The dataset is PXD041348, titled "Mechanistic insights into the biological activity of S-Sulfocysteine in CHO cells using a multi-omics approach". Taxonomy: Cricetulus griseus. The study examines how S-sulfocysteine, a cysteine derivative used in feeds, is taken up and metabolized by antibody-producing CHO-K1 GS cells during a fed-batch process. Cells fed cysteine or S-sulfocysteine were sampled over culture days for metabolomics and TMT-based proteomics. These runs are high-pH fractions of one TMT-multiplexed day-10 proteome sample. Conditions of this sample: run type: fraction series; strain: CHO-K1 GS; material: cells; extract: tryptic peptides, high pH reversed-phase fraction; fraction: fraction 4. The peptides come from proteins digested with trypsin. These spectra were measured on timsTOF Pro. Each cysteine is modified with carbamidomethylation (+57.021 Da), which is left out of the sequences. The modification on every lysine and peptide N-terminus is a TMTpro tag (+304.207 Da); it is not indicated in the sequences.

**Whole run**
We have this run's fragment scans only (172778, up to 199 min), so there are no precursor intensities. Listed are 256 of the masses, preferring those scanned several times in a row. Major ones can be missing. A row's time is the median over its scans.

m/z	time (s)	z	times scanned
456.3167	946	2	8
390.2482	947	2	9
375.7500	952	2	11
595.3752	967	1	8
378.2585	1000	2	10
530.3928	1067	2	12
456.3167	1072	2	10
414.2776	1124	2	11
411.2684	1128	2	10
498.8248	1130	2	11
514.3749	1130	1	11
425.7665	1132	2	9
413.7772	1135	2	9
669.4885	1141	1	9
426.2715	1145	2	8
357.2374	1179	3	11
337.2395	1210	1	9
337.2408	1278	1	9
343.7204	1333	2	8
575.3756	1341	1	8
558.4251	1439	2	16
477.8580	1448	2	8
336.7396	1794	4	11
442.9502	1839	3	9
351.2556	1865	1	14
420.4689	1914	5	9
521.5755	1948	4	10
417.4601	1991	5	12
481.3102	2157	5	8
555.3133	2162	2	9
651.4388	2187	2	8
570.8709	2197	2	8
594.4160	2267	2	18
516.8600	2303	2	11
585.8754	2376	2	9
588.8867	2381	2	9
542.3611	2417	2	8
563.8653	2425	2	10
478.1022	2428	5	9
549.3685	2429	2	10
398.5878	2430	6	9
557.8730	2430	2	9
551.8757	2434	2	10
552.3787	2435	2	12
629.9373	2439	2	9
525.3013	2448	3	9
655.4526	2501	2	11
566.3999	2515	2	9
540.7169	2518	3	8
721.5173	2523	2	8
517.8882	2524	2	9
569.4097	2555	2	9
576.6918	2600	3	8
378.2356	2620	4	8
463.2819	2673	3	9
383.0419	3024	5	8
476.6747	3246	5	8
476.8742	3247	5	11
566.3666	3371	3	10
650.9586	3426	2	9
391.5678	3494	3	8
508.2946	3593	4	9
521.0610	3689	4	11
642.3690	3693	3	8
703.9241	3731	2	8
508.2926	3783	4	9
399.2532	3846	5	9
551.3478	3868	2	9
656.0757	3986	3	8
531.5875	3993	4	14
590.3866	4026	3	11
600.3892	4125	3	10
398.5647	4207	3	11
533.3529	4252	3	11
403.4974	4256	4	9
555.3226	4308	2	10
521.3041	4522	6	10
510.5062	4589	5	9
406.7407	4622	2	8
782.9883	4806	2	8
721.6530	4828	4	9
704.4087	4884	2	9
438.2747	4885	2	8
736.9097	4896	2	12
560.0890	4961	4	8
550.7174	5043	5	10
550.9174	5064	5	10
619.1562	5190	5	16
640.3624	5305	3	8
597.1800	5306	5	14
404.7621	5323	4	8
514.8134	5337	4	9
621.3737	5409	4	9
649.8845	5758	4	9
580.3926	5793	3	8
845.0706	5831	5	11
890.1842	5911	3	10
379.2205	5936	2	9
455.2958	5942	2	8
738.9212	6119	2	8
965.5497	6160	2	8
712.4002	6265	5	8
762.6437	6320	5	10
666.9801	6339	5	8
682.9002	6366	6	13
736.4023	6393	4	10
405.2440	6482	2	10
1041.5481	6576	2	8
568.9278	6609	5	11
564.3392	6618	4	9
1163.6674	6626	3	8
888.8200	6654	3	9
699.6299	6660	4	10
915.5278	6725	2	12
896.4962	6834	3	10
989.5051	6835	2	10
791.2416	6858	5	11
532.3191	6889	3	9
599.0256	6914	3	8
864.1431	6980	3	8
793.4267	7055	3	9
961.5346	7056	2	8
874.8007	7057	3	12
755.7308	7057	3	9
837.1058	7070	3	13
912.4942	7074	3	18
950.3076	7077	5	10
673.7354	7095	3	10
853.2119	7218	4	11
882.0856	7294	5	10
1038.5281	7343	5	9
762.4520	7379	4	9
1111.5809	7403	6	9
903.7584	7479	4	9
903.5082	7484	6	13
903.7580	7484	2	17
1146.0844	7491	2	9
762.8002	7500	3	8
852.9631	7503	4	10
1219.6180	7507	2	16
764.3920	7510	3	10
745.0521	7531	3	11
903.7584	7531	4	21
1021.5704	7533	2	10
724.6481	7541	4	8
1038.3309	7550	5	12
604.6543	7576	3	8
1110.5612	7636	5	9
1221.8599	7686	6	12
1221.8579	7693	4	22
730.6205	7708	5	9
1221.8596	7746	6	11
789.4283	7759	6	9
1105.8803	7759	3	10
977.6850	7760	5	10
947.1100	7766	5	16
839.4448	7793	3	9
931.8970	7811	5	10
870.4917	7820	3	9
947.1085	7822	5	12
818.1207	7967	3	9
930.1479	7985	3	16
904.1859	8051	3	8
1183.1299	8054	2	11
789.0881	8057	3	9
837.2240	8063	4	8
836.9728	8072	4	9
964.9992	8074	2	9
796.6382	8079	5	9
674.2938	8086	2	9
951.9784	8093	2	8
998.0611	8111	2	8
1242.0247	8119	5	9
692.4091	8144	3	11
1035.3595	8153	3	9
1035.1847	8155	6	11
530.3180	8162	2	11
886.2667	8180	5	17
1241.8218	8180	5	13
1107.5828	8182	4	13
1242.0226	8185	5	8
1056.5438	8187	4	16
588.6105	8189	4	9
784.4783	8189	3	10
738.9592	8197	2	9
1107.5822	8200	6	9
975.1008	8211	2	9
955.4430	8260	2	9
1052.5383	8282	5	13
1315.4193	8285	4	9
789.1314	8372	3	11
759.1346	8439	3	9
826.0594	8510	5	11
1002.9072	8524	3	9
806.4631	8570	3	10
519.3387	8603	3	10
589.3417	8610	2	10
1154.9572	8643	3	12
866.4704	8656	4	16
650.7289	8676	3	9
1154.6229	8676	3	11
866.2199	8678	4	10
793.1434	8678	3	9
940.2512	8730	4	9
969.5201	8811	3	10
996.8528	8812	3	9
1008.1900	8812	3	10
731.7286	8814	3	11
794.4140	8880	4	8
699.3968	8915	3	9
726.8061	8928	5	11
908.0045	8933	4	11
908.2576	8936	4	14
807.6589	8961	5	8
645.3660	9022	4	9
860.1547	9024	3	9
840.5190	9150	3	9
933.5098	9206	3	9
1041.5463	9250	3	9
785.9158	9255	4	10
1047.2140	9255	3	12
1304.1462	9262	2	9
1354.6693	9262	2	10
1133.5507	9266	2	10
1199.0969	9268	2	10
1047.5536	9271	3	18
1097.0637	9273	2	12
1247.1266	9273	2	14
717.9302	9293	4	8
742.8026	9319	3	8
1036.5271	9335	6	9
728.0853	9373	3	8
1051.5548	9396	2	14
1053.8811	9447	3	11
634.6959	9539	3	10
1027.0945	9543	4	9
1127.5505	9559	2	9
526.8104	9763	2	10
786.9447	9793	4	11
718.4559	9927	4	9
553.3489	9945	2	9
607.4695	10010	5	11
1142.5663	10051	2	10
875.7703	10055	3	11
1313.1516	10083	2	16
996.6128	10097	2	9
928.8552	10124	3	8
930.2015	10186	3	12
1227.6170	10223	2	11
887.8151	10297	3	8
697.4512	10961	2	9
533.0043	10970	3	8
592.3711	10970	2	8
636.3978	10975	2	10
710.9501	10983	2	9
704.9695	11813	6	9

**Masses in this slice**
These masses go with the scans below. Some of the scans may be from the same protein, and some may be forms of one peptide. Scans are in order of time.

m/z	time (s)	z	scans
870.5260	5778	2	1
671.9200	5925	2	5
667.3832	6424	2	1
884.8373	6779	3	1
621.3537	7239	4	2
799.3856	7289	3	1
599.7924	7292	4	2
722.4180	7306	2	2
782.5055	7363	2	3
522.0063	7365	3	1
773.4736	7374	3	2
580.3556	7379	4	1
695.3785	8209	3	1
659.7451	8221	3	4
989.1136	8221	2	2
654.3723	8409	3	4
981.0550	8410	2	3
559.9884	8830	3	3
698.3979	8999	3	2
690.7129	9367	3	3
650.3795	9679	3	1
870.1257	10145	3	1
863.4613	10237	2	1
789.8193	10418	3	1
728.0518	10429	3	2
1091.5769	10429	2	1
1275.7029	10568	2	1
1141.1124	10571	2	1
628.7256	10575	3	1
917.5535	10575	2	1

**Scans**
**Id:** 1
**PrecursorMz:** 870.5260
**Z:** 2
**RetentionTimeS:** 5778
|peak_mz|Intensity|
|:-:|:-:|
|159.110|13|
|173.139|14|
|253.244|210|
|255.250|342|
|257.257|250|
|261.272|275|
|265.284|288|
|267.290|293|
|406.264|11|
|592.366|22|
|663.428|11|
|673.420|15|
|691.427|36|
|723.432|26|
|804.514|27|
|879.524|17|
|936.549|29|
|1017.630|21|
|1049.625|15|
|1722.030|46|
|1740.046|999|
Match: TVSVIGGVAGGSK
Confidence: highly likely
Source protein: Importin subunit beta-1 (H671_7g18578, A0A061HXH9)
Assignments:
- 723.432: y5
- 879.524: y7
- 936.549: y8
- 1049.625: y9
- 406.264: b1
- 592.366: b3
- 691.427: b4
- 804.514: b5
- 1017.630: b8
- 673.420: b4-H2O
- 1740.046: p

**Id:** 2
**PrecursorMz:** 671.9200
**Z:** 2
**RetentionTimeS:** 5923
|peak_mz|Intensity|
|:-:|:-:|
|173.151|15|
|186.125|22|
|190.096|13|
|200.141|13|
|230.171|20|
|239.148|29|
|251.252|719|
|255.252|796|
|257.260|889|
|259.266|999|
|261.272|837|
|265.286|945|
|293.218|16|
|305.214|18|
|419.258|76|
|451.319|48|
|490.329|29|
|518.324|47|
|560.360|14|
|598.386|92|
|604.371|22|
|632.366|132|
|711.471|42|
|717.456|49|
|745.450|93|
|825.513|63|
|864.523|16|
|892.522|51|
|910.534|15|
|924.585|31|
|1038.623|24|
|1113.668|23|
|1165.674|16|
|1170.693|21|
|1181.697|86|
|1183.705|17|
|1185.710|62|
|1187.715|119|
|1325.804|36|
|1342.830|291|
Match: no confident match

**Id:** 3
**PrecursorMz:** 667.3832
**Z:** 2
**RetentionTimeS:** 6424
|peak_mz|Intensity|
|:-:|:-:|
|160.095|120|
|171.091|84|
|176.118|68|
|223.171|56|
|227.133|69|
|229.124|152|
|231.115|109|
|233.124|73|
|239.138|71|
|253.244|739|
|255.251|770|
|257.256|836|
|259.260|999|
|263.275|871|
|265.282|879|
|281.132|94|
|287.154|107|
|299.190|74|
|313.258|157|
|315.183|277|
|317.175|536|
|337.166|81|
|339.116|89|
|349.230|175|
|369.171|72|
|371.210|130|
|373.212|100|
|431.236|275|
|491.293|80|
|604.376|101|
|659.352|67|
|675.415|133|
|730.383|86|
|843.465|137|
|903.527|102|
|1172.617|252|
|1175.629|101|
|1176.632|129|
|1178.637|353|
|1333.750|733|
Match: WLAIDANAR
Confidence: highly likely
Source protein: Importin subunit beta-1 (H671_7g18578, A0A061HXH9)
Assignments:
- 431.236: y4
- 659.352: y6
- 730.383: y7
- 843.465: y8
- 491.293: b1
- 604.376: b2
- 675.415: b3
- 903.527: b5
- 1333.750: p

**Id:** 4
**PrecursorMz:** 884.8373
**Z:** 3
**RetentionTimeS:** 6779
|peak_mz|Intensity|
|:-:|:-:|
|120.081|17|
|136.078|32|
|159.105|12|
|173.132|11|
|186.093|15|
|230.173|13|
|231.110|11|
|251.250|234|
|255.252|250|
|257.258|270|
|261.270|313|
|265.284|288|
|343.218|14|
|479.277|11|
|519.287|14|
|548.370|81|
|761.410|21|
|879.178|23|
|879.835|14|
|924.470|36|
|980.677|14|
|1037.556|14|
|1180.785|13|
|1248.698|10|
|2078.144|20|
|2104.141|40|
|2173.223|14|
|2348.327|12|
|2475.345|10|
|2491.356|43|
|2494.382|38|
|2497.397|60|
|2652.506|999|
Match: SSPGQYIQCFTVKPK
Confidence: highly likely
Source protein: Dedicator of cytokinesis protein 1 isoform X2 (LOC100773370, A0A9J7JM03)
Assignments:
- 548.370: y2
- 980.677: y3
- 1180.785: y5
- 479.277: b2
- 761.410: b5
- 924.470: b6
- 1037.556: b7
- 2652.506: p
- 120.081: imm(F)
- 136.078: imm(Y)

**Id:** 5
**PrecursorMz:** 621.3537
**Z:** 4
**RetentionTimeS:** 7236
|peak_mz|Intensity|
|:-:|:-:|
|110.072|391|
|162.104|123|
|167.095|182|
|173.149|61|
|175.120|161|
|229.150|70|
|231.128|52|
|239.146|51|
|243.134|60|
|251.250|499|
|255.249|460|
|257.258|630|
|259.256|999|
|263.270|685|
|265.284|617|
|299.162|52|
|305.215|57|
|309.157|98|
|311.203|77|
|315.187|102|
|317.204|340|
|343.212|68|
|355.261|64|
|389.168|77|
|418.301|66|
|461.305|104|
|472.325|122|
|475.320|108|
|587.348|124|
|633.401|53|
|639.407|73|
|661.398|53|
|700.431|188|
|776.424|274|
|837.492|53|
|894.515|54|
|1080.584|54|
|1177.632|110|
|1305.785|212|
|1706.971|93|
Match: LGWDPKPGEGHLDALLR
Confidence: almost certain
Source protein: Importin subunit beta-1 (H671_7g18578, A0A061HXH9)
Assignments:
- 175.120: y1
- 472.325: y4
- 587.348: y5
- 700.431: y6
- 837.492: y7
- 894.515: y8
- 1080.584: y10
- 1177.632: y11
- 1706.971: y13
- 418.301: b1
- 475.320: b2
- 661.398: b3
- 776.424: b4
- 1305.785: b6
- 633.401: a3
- 110.072: imm(H)
- 305.215: intact tag

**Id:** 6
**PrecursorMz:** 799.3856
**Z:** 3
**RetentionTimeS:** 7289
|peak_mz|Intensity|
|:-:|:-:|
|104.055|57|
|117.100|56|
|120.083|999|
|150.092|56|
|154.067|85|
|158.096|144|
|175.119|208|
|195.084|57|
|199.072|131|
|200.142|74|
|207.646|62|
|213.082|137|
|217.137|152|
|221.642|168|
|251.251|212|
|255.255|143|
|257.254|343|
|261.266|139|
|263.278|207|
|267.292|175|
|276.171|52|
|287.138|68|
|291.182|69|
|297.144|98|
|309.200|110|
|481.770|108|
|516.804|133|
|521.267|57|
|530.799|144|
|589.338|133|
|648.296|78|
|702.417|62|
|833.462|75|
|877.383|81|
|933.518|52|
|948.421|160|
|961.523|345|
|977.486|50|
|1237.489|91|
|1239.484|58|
Match: HFIMQVVCEATQCPDTR
Confidence: almost certain
Source protein: Importin subunit beta-1 (H671_7g18578, A0A061HXH9)
Assignments:
- 175.119: y1
- 276.171: y2
- 877.383: y7
- 948.421: y8
- 1237.489: y10
- 221.642: b1 2+
- 589.338: b2
- 702.417: b3
- 833.462: b4
- 961.523: b5
- 530.799: b6 2+
- 104.055: imm(M)
- 120.083: imm(F)

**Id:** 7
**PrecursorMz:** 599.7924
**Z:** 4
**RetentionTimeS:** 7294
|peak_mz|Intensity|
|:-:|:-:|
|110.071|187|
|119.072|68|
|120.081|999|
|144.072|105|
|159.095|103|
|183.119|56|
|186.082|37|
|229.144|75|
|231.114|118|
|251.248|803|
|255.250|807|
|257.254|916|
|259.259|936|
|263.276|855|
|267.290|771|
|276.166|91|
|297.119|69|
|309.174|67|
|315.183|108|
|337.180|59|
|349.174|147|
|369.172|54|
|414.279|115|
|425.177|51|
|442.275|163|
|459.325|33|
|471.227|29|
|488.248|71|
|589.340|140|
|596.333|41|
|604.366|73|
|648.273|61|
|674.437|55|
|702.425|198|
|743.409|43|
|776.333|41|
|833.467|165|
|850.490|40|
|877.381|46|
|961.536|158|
The same neutral mass as scan 6, at another charge and at about the same time. Recurring here: that scan's b2, b3, b4, b5, y2 and y7.
Match: HFIMQVVCEATQCPDTR
Confidence: almost certain
Source protein: Importin subunit beta-1 (H671_7g18578, A0A061HXH9)
Assignments:
- 276.166: y2
- 488.248: y4
- 648.273: y5
- 776.333: y6
- 877.381: y7
- 442.275: b1
- 589.340: b2
- 702.425: b3
- 833.467: b4
- 961.536: b5
- 414.279: a1
- 674.437: a3
- 110.071: imm(H)
- 120.081: imm(F)

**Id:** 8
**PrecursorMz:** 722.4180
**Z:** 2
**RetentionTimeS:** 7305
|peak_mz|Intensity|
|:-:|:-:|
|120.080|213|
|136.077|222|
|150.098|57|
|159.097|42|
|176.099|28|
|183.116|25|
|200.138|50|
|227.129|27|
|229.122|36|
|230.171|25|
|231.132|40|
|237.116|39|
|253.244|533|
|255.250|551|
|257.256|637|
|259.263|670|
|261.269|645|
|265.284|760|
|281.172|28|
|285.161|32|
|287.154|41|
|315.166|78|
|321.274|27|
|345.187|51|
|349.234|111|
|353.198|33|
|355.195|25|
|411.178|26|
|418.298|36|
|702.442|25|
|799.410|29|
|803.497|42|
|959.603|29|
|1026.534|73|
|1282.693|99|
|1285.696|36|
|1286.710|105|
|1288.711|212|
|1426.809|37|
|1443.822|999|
Match: LNLGTVGFYR
Confidence: highly likely
Source protein: Importin subunit beta-1 (H671_7g18578, A0A061HXH9)
Assignments:
- 799.410: y7
- 1026.534: y9
- 418.298: b1
- 702.442: b4
- 803.497: b5
- 1443.822: p
- 120.080: imm(F)
- 136.077: imm(Y)

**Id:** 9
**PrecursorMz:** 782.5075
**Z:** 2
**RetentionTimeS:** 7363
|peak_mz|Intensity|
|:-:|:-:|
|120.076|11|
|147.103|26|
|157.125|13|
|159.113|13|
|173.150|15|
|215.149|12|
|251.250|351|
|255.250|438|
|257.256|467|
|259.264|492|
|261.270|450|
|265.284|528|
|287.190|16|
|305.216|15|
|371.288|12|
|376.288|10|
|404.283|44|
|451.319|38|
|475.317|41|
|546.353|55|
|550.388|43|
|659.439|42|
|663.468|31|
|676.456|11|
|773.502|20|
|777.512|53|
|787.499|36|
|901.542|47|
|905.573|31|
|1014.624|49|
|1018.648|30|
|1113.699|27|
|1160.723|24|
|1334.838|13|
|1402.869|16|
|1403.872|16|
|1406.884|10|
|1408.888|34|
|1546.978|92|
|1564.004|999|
Match: VAALQNLVK
Confidence: highly likely
Source protein: Importin subunit beta-1 (H671_7g18578, A0A061HXH9)
Assignments:
- 451.319: y1
- 550.388: y2
- 663.468: y3
- 777.512: y4
- 905.573: y5
- 1018.648: y6
- 1160.723: y8
- 404.283: b1
- 475.317: b2
- 546.353: b3
- 659.439: b4
- 787.499: b5
- 901.542: b6
- 1014.624: b7
- 1113.699: b8
- 376.288: a1
- 773.502: p-H2O 2+
- 1564.004: p
- 305.216: intact tag

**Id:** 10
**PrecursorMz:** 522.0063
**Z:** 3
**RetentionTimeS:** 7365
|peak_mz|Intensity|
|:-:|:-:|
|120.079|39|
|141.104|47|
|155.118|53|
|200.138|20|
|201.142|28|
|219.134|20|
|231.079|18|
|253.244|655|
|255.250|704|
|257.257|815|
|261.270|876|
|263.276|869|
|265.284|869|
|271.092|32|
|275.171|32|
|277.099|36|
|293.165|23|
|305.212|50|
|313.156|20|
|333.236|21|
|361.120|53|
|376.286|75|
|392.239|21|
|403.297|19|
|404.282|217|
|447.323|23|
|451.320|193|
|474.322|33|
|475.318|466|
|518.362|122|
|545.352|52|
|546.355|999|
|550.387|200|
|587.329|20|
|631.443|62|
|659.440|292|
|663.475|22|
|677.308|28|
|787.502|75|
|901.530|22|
Same neutral mass as scan 9, in a different charge state and at about the same time. Recurring here: scan 9's b2, b3, b4, b5, b6, y1, y2 and y3.
Match: VAALQNLVK
Confidence: almost certain
Source protein: Importin subunit beta-1 (H671_7g18578, A0A061HXH9)
Assignments:
- 451.320: y1
- 550.387: y2
- 663.475: y3
- 545.352: y7 2+
- 404.282: b1
- 475.318: b2
- 546.355: b3
- 659.440: b4
- 787.502: b5
- 901.530: b6
- 376.286: a1
- 447.323: a2
- 518.362: a3
- 631.443: a4
- 305.212: intact tag

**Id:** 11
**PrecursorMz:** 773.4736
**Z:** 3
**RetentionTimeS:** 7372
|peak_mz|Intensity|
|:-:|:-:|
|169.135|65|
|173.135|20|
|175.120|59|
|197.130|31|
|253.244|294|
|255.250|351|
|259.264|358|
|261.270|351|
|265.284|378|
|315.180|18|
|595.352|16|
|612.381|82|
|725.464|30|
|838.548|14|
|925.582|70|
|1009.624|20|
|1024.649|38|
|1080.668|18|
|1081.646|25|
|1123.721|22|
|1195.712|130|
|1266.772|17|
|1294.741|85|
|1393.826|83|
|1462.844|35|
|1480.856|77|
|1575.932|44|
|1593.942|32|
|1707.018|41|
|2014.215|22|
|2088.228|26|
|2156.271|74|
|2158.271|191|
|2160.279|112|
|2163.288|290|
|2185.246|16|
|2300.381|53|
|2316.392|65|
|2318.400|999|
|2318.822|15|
Match: KGQSADVVSIIPVLQR
Confidence: almost certain
Source protein: ADP-sugar pyrophosphatase (Nudt5, A0A8C2LLD2)
Assignments:
- 175.120: y1
- 612.381: y5
- 725.464: y6
- 838.548: y7
- 925.582: y8
- 1024.649: y9
- 1123.721: y10
- 1009.624: b4
- 1080.668: b5
- 1393.826: b8
- 1480.856: b9
- 1593.942: b10
- 1707.018: b11
- 595.352: y5-NH3
- 1462.844: b9-H2O
- 1575.932: b10-H2O
- 2318.400: p

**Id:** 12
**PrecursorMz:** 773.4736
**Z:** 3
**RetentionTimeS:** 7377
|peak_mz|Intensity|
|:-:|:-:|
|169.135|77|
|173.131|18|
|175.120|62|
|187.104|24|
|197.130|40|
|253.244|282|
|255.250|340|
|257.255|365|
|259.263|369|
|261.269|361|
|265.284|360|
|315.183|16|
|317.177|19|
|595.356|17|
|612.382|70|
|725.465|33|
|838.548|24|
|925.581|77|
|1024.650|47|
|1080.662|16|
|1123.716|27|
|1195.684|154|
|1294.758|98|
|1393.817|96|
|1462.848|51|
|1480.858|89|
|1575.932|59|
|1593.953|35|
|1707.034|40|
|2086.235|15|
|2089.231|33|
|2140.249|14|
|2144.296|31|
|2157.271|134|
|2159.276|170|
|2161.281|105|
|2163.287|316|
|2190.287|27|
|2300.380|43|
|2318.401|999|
Same precursor as scan 11 and at about the same time. Shared peaks include that scan's b11, y1, y5, y6, y7, y8, y9 and y10.
Match: KGQSADVVSIIPVLQR
Confidence: almost certain
Source protein: ADP-sugar pyrophosphatase (Nudt5, A0A8C2LLD2)
Assignments:
- 175.120: y1
- 612.382: y5
- 725.465: y6
- 838.548: y7
- 925.581: y8
- 1024.650: y9
- 1123.716: y10
- 1080.662: b5
- 1195.684: b6
- 1294.758: b7
- 1393.817: b8
- 1480.858: b9
- 1593.953: b10
- 1707.034: b11
- 2144.296: b15
- 595.356: y5-NH3
- 1462.848: b9-H2O
- 1575.932: b10-H2O
- 2318.401: p

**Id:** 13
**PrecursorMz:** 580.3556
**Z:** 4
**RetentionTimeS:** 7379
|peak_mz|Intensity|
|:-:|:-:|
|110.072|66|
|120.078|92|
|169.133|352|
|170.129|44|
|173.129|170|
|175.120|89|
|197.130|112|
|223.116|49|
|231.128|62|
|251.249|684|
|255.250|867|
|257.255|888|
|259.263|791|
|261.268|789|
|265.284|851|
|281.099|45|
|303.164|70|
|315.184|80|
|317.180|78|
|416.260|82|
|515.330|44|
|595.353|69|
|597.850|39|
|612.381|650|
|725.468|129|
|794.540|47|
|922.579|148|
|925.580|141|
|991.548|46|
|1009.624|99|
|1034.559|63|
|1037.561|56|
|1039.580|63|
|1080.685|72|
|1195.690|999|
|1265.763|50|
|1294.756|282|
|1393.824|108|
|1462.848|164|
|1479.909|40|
The same neutral mass as scan 11, in a different charge state and at about the same time. Shared peaks include that scan's b4, b8, y1, y5, y6 and y8.
Match: KGQSADVVSIIPVLQR
Confidence: almost certain
Source protein: ADP-sugar pyrophosphatase (Nudt5, A0A8C2LLD2)
Assignments:
- 175.120: y1
- 416.260: y3
- 515.330: y4
- 612.381: y5
- 725.468: y6
- 925.580: y8
- 794.540: b2
- 1009.624: b4
- 1195.690: b6
- 1294.756: b7
- 1393.824: b8
- 595.353: y5-NH3
- 1462.848: b9-H2O

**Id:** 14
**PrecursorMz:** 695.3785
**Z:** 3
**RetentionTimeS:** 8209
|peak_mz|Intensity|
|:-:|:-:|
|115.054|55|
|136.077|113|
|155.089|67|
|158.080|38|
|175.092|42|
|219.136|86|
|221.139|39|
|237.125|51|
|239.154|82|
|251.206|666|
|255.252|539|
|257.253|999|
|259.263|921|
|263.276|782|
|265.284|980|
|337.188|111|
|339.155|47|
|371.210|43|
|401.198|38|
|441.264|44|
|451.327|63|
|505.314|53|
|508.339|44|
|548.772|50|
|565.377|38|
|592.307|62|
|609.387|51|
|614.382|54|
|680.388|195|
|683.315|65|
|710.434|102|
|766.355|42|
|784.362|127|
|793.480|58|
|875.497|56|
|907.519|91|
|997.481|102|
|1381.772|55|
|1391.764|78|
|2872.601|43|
Match: MSCTVNVLNFYK
Confidence: highly likely
Source protein: Dedicator of cytokinesis protein 1 isoform X2 (LOC100773370, A0A9J7JM03)
Assignments:
- 451.327: y1
- 614.382: y2
- 875.497: y4
- 683.315: b3
- 784.362: b4
- 997.481: b6
- 766.355: b4-H2O
- 136.077: imm(Y)

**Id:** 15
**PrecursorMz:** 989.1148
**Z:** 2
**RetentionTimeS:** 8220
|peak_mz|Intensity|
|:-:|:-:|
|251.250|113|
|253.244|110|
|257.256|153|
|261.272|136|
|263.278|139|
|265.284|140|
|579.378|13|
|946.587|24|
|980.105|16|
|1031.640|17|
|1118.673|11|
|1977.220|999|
Match: VLGATLSPELIQK
Confidence: highly likely
Source protein: Importin subunit beta-1 (H671_7g18578, A0A061HXH9)
Assignments:
- 579.378: y2
- 1031.640: y6
- 1118.673: y7
- 946.587: b7
- 980.105: p-H2O 2+
- 1977.220: p

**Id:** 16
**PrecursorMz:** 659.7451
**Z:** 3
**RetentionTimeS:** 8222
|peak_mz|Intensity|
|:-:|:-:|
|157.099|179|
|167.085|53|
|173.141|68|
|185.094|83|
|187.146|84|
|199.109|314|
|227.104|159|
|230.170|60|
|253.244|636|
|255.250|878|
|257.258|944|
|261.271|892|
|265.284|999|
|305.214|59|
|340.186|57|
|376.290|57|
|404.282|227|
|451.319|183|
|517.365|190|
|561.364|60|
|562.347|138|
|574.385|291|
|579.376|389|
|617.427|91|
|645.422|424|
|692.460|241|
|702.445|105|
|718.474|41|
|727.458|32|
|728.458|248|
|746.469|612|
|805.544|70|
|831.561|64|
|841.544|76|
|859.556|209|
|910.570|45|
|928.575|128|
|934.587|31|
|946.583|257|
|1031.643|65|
Same neutral mass as scan 15, in a different charge state and at about the same time. The peaks in common include scan 15's b7, y2 and y6.
Match: VLGATLSPELIQK
Confidence: almost certain
Source protein: Importin subunit beta-1 (H671_7g18578, A0A061HXH9)
Assignments:
- 451.319: y1
- 579.376: y2
- 692.460: y3
- 805.544: y4
- 934.587: y5
- 1031.643: y6
- 404.282: b1
- 517.365: b2
- 574.385: b3
- 645.422: b4
- 746.469: b5
- 859.556: b6
- 946.583: b7
- 561.364: y2-H2O
- 562.347: y2-NH3
- 728.458: b5-H2O
- 841.544: b6-H2O
- 928.575: b7-H2O
- 376.290: a1
- 617.427: a4
- 718.474: a5
- 831.561: a6
- 340.186: int(PEL)
- 305.214: intact tag

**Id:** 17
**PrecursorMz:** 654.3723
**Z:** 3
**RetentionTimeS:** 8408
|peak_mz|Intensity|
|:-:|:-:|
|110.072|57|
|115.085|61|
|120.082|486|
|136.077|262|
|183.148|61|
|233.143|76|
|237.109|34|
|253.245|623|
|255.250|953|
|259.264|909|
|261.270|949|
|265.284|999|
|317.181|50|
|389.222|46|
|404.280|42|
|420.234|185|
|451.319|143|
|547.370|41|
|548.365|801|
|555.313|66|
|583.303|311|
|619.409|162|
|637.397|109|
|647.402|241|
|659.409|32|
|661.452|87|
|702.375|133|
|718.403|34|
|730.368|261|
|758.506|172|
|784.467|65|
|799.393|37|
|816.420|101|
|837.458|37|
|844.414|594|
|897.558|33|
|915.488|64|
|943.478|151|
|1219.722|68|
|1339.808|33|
Match: DYFNVPYPLPK
Confidence: almost certain
Source protein: Importin subunit beta-1 (H671_7g18578, A0A061HXH9)
Assignments:
- 451.319: y1
- 548.365: y2
- 661.452: y3
- 758.506: y4
- 420.234: b1
- 583.303: b2
- 730.368: b3
- 844.414: b4
- 943.478: b5
- 555.313: a2
- 702.375: a3
- 816.420: a4
- 915.488: a5
- 120.082: imm(F)
- 136.077: imm(Y)

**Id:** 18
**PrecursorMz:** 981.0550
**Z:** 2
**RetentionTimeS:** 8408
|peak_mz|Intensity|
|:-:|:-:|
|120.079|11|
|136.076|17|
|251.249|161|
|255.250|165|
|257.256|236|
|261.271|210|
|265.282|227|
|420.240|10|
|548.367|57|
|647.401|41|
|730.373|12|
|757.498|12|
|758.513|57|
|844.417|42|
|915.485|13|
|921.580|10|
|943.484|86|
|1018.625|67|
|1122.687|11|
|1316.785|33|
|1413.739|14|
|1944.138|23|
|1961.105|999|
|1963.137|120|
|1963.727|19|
Same neutral mass as scan 17, in a different charge state and at about the same time. Recurring here: scan 17's b1, b3, b4, b5, y2 and y4.
Match: DYFNVPYPLPK
Confidence: highly likely
Source protein: Importin subunit beta-1 (H671_7g18578, A0A061HXH9)
Assignments:
- 548.367: y2
- 758.513: y4
- 921.580: y5
- 1018.625: y6
- 420.240: b1
- 730.373: b3
- 844.417: b4
- 943.484: b5
- 1413.739: b9
- 915.485: a5
- 1961.105: p
- 120.079: imm(F)
- 136.076: imm(Y)

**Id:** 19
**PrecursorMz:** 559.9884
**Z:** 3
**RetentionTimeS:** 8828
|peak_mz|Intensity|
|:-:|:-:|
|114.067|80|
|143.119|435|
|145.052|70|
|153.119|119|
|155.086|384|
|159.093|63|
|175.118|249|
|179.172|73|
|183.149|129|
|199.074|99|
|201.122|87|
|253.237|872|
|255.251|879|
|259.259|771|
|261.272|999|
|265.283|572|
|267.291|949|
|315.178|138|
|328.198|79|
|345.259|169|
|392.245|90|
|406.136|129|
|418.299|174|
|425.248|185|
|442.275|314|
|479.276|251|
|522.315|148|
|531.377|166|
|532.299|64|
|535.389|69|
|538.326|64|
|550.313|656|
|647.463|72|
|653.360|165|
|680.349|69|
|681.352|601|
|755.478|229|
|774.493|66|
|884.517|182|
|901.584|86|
Match: SSAMLESLLPGIR
Confidence: almost certain
Source protein: Importin subunit beta-1 (H671_7g18578, A0A061HXH9)
Assignments:
- 175.118: y1
- 442.275: y4
- 755.478: y7
- 884.517: y8
- 392.245: b1
- 479.276: b2
- 550.313: b3
- 681.352: b4
- 328.198: y3-NH3
- 425.248: y4-NH3
- 532.299: b3-H2O
- 522.315: a3
- 653.360: a4

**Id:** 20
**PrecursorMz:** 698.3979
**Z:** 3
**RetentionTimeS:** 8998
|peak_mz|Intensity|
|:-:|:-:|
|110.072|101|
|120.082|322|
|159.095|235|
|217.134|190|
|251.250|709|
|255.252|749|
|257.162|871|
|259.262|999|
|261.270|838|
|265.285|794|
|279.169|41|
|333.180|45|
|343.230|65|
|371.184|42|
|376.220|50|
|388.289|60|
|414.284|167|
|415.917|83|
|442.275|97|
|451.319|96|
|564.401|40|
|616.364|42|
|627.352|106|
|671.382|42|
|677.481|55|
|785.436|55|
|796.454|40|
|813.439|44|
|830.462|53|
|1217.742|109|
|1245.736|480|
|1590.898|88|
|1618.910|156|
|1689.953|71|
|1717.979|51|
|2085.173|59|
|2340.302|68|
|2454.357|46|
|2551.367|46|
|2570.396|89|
Match: HANWKPFEVPFL
Confidence: almost certain
Source protein: ADP-sugar pyrophosphatase (Nudt5, A0A8C2LLD2)
Assignments:
- 279.169: y2
- 376.220: y3
- 442.275: b1
- 257.162: b2 2+
- 627.352: b3
- 813.439: b4
- 1245.736: b5
- 1618.910: b8
- 1717.979: b9
- 414.284: a1
- 785.436: a4
- 1217.742: a5
- 110.072: imm(H)
- 120.082: imm(F)

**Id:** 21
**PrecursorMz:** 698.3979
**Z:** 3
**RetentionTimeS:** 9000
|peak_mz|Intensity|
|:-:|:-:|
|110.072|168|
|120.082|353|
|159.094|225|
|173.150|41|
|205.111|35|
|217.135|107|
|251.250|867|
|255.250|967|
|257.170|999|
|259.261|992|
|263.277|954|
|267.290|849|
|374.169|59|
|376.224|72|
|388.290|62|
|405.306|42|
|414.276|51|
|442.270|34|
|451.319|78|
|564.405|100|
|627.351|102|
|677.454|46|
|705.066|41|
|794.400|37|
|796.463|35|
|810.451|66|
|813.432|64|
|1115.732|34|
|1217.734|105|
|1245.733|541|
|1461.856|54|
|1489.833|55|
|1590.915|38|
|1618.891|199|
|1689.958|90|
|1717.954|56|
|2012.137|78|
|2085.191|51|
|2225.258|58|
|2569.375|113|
Same precursor as scan 20 and at about the same time. Shared peaks include scan 20's b1, b3, b4, b5, b8, b9 and y3.
Match: HANWKPFEVPFL
Confidence: almost certain
Source protein: ADP-sugar pyrophosphatase (Nudt5, A0A8C2LLD2)
Assignments:
- 376.224: y3
- 442.270: b1
- 627.351: b3
- 813.432: b4
- 1245.733: b5
- 1489.833: b7
- 1618.891: b8
- 1717.954: b9
- 414.276: a1
- 1217.734: a5
- 1461.856: a7
- 1689.958: a9
- 374.169: int(PFE)
- 110.072: imm(H)
- 120.082: imm(F)
- 159.094: imm(W)

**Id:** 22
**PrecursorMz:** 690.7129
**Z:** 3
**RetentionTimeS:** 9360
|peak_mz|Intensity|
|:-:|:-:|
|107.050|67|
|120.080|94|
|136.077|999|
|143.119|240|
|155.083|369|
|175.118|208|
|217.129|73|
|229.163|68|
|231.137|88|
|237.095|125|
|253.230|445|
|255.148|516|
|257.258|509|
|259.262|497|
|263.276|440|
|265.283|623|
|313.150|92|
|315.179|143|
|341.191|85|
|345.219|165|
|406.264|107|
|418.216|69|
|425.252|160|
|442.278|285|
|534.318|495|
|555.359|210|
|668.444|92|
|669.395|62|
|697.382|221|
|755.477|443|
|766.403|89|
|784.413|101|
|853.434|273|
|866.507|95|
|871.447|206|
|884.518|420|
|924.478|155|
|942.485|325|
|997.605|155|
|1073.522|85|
Against scan 19, this peptide measures about 392.17 Da heavier. The peaks in common include scan 19's y1, y4, y7 and y8. Shifted by that mass: that scan's b1 to 784.413 (b4 here), b2 to 871.447 (b5 here), b3 to 942.485 (b6 here), b4 to 1073.522 (b7 here).
Match: TQYSSAMLESLLPGIR
Confidence: almost certain
Source protein: Importin subunit beta-1 (H671_7g18578, A0A061HXH9)
Assignments:
- 175.118: y1
- 345.219: y3
- 442.278: y4
- 555.359: y5
- 668.444: y6
- 755.477: y7
- 884.518: y8
- 997.605: y9
- 406.264: b1
- 534.318: b2
- 697.382: b3
- 784.413: b4
- 871.447: b5
- 942.485: b6
- 1073.522: b7
- 425.252: y4-NH3
- 866.507: y8-H2O
- 766.403: b4-H2O
- 853.434: b5-H2O
- 924.478: b6-H2O
- 669.395: a3
- 155.083: int(PG)
- 136.077: imm(Y)

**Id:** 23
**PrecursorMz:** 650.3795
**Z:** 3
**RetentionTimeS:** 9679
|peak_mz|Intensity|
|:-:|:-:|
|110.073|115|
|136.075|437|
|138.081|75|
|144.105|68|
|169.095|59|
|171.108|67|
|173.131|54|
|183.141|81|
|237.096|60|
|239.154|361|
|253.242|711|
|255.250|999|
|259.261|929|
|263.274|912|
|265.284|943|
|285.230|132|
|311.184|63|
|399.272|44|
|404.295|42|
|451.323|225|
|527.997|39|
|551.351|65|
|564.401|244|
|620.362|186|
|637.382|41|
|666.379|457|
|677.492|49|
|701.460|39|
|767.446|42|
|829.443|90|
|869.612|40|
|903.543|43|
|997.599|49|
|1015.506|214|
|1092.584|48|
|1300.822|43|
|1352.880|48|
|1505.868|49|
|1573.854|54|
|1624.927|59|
Match: VFDYEGLGSLLK
Confidence: almost certain
Source protein: a variant or close relative of Dedicator of cytokinesis protein 1 isoform X2 (LOC100773370, A0A9J7JM03)
Assignments:
- 451.323: y1
- 564.401: y2
- 677.492: y3
- 551.351: b2
- 666.379: b3
- 829.443: b4
- 1015.506: b6
- 136.075: imm(Y)

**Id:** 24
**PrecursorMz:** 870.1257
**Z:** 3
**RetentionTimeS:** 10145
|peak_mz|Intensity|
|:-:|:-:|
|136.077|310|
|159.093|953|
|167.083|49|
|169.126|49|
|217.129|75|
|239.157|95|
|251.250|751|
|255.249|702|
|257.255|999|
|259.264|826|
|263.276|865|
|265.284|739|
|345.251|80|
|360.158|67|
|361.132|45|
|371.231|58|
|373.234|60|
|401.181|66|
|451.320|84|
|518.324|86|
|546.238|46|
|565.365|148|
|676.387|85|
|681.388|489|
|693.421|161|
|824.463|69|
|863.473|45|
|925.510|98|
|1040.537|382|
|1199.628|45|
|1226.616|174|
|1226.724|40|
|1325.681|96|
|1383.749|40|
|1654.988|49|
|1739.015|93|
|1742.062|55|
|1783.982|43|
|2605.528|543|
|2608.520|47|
Match: NVYPFDWVIMNTMQNK
Confidence: almost certain
Source protein: Dedicator of cytokinesis protein 1 isoform X2 (LOC100773370, A0A9J7JM03)
Assignments:
- 451.320: y1
- 565.365: y2
- 693.421: y3
- 824.463: y4
- 518.324: b2
- 681.388: b3
- 925.510: b5
- 1040.537: b6
- 1226.616: b7
- 1325.681: b8
- 360.158: int(PFD)
- 401.181: int(DWV)
- 546.238: int(PFDW)
- 136.077: imm(Y)
- 159.093: imm(W)

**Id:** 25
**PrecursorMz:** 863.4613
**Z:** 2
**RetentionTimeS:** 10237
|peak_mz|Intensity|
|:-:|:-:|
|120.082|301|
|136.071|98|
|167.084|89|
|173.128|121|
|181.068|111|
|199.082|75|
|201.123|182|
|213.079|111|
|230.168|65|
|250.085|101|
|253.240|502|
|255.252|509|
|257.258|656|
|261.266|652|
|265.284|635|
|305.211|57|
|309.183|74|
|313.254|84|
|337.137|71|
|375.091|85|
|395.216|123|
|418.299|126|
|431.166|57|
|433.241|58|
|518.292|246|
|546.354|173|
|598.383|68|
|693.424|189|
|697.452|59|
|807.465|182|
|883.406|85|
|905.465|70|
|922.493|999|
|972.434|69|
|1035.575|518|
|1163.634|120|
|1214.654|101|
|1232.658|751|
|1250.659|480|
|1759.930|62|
Match: IQFNDLQSLLCA
Confidence: almost certain
Source protein: Importin subunit beta-1 (H671_7g18578, A0A061HXH9)
Assignments:
- 250.085: y2
- 418.299: b1
- 546.354: b2
- 693.424: b3
- 807.465: b4
- 922.493: b5
- 1035.575: b6
- 1163.634: b7
- 1250.659: b8
- 905.465: b5-NH3
- 1232.658: b8-H2O
- 173.128: int(SL-CO)
- 201.123: int(SL)
- 120.082: imm(F)
- 305.211: intact tag

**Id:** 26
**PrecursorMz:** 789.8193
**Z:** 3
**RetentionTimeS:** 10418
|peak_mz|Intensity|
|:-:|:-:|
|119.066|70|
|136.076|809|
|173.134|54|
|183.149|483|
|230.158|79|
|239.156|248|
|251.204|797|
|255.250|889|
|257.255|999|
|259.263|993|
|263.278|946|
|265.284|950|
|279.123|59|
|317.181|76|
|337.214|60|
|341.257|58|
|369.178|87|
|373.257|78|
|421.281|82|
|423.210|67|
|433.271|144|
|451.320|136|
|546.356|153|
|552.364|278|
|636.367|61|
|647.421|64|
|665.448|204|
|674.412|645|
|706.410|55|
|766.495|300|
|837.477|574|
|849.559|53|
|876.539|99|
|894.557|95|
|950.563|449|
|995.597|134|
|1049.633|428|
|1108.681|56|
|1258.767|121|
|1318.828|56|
Match: GALQYLVPILTQTLTK
Confidence: almost certain
Source protein: Importin subunit beta-1 (H671_7g18578, A0A061HXH9)
Assignments:
- 451.320: y1
- 552.364: y2
- 665.448: y3
- 766.495: y4
- 894.557: y5
- 995.597: y6
- 1108.681: y7
- 1318.828: y9
- 433.271: b2
- 546.356: b3
- 674.412: b4
- 837.477: b5
- 950.563: b6
- 1049.633: b7
- 876.539: y5-H2O
- 136.076: imm(Y)

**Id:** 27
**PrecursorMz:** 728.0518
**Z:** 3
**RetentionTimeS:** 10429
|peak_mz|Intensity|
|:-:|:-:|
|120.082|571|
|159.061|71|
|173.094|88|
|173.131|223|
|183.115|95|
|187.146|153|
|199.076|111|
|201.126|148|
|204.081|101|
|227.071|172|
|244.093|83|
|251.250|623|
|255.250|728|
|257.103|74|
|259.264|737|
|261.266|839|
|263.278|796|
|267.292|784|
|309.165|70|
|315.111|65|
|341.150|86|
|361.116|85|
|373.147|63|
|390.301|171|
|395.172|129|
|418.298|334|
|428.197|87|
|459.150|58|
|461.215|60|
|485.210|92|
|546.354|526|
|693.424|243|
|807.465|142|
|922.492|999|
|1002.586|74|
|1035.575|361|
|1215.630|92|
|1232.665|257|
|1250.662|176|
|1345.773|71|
Against scan 25, the neutral mass is about 456.23 Da heavier. Shared peaks include scan 25's b1, b2, b3, b4, b5, b6 and b8.
Match: IQFNDLQSLLCATLQN
Confidence: highly likely
Source protein: Importin subunit beta-1 (H671_7g18578, A0A061HXH9)
Assignments:
- 418.298: b1
- 546.354: b2
- 693.424: b3
- 807.465: b4
- 922.492: b5
- 1035.575: b6
- 1250.662: b8
- 244.093: y2-NH3
- 1232.665: b8-H2O
- 390.301: a1
- 120.082: imm(F)

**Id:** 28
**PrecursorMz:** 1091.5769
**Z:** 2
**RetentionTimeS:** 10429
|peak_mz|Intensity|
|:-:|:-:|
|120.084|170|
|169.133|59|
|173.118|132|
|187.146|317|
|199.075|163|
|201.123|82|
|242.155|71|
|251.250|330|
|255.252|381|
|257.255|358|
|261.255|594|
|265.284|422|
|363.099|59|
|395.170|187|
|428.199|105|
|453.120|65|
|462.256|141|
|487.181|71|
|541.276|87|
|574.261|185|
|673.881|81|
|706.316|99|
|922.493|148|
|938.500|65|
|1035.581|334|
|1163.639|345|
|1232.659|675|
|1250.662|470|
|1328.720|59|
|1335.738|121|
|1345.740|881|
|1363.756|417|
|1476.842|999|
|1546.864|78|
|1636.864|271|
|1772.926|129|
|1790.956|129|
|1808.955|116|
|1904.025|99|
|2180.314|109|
The same neutral mass as scan 27, in a different charge state and at about the same time. Recurring here: scan 27's b5, b6 and b8.
Match: IQFNDLQSLLCATLQN
Confidence: almost certain
Source protein: Importin subunit beta-1 (H671_7g18578, A0A061HXH9)
Assignments:
- 706.316: y6
- 922.493: b5
- 1035.581: b6
- 1163.639: b7
- 1250.662: b8
- 1363.756: b9
- 1476.842: b10
- 1636.864: b11
- 1808.955: b13
- 1232.659: b8-H2O
- 1345.740: b9-H2O
- 1790.956: b13-H2O
- 1904.025: b14-H2O
- 201.123: int(SL)

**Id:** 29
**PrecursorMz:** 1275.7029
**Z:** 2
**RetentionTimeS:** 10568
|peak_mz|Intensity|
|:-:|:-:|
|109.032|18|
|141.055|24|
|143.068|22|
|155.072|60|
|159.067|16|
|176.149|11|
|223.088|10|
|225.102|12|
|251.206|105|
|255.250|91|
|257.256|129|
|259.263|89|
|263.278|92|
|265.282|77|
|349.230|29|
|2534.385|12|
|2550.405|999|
Match: IQFNDLQSLLCATLQNVLR
Confidence: about even
Source protein: Importin subunit beta-1 (H671_7g18578, A0A061HXH9), if the peptide is right
Assignments:
- 2550.405: p

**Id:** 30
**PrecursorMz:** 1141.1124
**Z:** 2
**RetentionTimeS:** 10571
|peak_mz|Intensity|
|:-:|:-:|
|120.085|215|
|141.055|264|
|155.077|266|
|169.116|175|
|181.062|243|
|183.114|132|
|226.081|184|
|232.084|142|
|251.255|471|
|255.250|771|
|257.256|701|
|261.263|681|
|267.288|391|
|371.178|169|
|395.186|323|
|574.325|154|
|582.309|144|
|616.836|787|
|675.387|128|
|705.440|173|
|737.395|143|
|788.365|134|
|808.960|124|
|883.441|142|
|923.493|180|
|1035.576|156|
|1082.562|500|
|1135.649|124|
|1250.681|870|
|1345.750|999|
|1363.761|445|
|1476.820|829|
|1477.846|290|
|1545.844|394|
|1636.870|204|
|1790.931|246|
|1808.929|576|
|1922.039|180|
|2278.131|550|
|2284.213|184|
Relative to scan 28, the neutral mass is about 99.07 Da heavier. The peaks in common include scan 28's b6, b8, b9, b10, b11 and b13.
Match: IQFNDLQSLLCATLQNV
Confidence: almost certain
Source protein: Importin subunit beta-1 (H671_7g18578, A0A061HXH9)
Assignments:
- 574.325: y5
- 1035.576: b6
- 1250.681: b8
- 1363.761: b9
- 1476.820: b10
- 1636.870: b11
- 1808.929: b13
- 1922.039: b14
- 788.365: y7-NH3
- 1345.750: b9-H2O
- 1790.931: b13-H2O

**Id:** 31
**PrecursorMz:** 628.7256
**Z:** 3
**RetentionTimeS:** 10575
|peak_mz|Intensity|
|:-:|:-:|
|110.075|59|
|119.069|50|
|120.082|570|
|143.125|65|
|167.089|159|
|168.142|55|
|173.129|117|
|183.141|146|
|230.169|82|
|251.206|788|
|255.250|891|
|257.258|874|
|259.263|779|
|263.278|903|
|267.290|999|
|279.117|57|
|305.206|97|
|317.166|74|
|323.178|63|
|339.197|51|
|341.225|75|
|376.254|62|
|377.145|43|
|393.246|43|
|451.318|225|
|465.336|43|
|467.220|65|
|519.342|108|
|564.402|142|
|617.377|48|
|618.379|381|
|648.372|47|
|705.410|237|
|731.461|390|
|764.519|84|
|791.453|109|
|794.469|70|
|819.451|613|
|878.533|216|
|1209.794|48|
Match: ALELFLESLLK
Confidence: almost certain
Source protein: Dr1-associated corepressor (I79_017601, G3I2F9)
Assignments:
- 451.318: y1
- 564.402: y2
- 764.519: y4
- 376.254: b1
- 618.379: b3
- 731.461: b4
- 878.533: b5
- 120.082: imm(F)

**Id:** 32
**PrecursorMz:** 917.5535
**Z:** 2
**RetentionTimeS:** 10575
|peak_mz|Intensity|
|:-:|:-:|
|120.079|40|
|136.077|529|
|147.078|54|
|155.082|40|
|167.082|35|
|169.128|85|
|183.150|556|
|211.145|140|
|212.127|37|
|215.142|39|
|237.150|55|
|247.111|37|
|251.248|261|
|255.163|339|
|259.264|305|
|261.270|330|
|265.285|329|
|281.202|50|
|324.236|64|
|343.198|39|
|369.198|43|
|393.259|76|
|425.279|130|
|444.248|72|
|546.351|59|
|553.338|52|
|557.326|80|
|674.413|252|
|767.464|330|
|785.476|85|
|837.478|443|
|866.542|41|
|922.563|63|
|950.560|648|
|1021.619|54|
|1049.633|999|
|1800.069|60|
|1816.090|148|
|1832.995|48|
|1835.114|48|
Against scan 26, this peptide measures about 533.34 Da lighter. The peaks in common include that scan's b3, b4, b5, b6 and b7. Shifted by that mass: scan 26's y9 to 785.476 (y7 here).
Match: GALQYLVPILTQTL
Confidence: highly likely
Source protein: Importin subunit beta-1 (H671_7g18578, A0A061HXH9)
Assignments:
- 785.476: y7
- 546.351: b3
- 674.413: b4
- 837.478: b5
- 950.560: b6
- 1049.633: b7
- 343.198: y3-H2O
- 444.248: y4-H2O
- 557.326: y5-H2O
- 767.464: y7-H2O
- 922.563: a6
- 183.150: int(PI-CO)
- 211.145: int(PI)
- 136.077: imm(Y)

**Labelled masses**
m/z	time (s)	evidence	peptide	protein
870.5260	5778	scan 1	TVSVIGGVAGGSK	Importin subunit beta-1 (A0A061HXH9)
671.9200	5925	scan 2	unknown	-
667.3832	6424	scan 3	WLAIDANAR	Importin subunit beta-1 (A0A061HXH9)
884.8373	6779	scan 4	SSPGQYIQCFTVKPK	Dedicator of cytokinesis protein 1 isoform X2 (A0A9J7JM03)
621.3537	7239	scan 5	LGWDPKPGEGHLDALLR	Importin subunit beta-1 (A0A061HXH9)
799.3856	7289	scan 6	HFIMQVVCEATQCPDTR	Importin subunit beta-1 (A0A061HXH9)
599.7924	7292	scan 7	HFIMQVVCEATQCPDTR	Importin subunit beta-1 (A0A061HXH9)
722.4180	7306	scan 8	LNLGTVGFYR	Importin subunit beta-1 (A0A061HXH9)
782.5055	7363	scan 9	VAALQNLVK	Importin subunit beta-1 (A0A061HXH9)
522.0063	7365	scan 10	VAALQNLVK	Importin subunit beta-1 (A0A061HXH9)
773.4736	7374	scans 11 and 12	KGQSADVVSIIPVLQR	Nudt5
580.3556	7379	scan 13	KGQSADVVSIIPVLQR	Nudt5
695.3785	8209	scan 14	MSCTVNVLNFYK	Dedicator of cytokinesis protein 1 isoform X2 (A0A9J7JM03)
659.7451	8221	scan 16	VLGATLSPELIQK	Importin subunit beta-1 (A0A061HXH9)
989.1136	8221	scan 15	VLGATLSPELIQK	Importin subunit beta-1 (A0A061HXH9)
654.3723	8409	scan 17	DYFNVPYPLPK	Importin subunit beta-1 (A0A061HXH9)
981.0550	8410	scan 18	DYFNVPYPLPK	Importin subunit beta-1 (A0A061HXH9)
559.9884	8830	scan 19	SSAMLESLLPGIR	Importin subunit beta-1 (A0A061HXH9)
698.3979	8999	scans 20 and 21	HANWKPFEVPFL	Nudt5
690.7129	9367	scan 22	TQYSSAMLESLLPGIR	Importin subunit beta-1 (A0A061HXH9)
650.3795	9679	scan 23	VFDYEGLGSLLK	a variant or close relative of Dedicator of cytokinesis protein 1 isoform X2 (A0A9J7JM03)
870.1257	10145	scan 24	NVYPFDWVIMNTMQNK	Dedicator of cytokinesis protein 1 isoform X2 (A0A9J7JM03)
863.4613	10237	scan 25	IQFNDLQSLLCA	Importin subunit beta-1 (A0A061HXH9)
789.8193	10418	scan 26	GALQYLVPILTQTLTK	Importin subunit beta-1 (A0A061HXH9)
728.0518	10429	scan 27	IQFNDLQSLLCATLQN	Importin subunit beta-1 (A0A061HXH9)
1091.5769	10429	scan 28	IQFNDLQSLLCATLQN	Importin subunit beta-1 (A0A061HXH9)
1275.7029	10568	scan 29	IQFNDLQSLLCATLQNVLR (uncertain)	Importin subunit beta-1 (A0A061HXH9), if the peptide is right
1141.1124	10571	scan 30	IQFNDLQSLLCATLQNV	Importin subunit beta-1 (A0A061HXH9)
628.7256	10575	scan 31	ALELFLESLLK	Dr1-associated corepressor (G3I2F9)
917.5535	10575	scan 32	GALQYLVPILTQTL	Importin subunit beta-1 (A0A061HXH9)

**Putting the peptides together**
- Scans 1, 3, 5, 6, 7, 8, 9, 10, 15, 16, 17, 18, 19, 22, 25, 26, 27, 28, 30 and 32: 15 peptides of Importin subunit beta-1 (H671_7g18578, A0A061HXH9). These scans cover residues 264-274, 494-519, 603-619, 695-707, 722-734, 829-837, 965-981, 984-992, 1066-1081 and 1324-1340 of its 1580 residues. Scan 29 may belong here too.
- Scans 4, 14, 23 and 24: 4 peptides of Dedicator of cytokinesis protein 1 isoform X2 (LOC100773370, A0A9J7JM03) or of its close relatives.
- Scans 11, 12, 13, 20 and 21: 2 peptides of ADP-sugar pyrophosphatase (Nudt5, A0A8C2LLD2). These scans cover residues 55-70 and 206-217 of its 219 residues.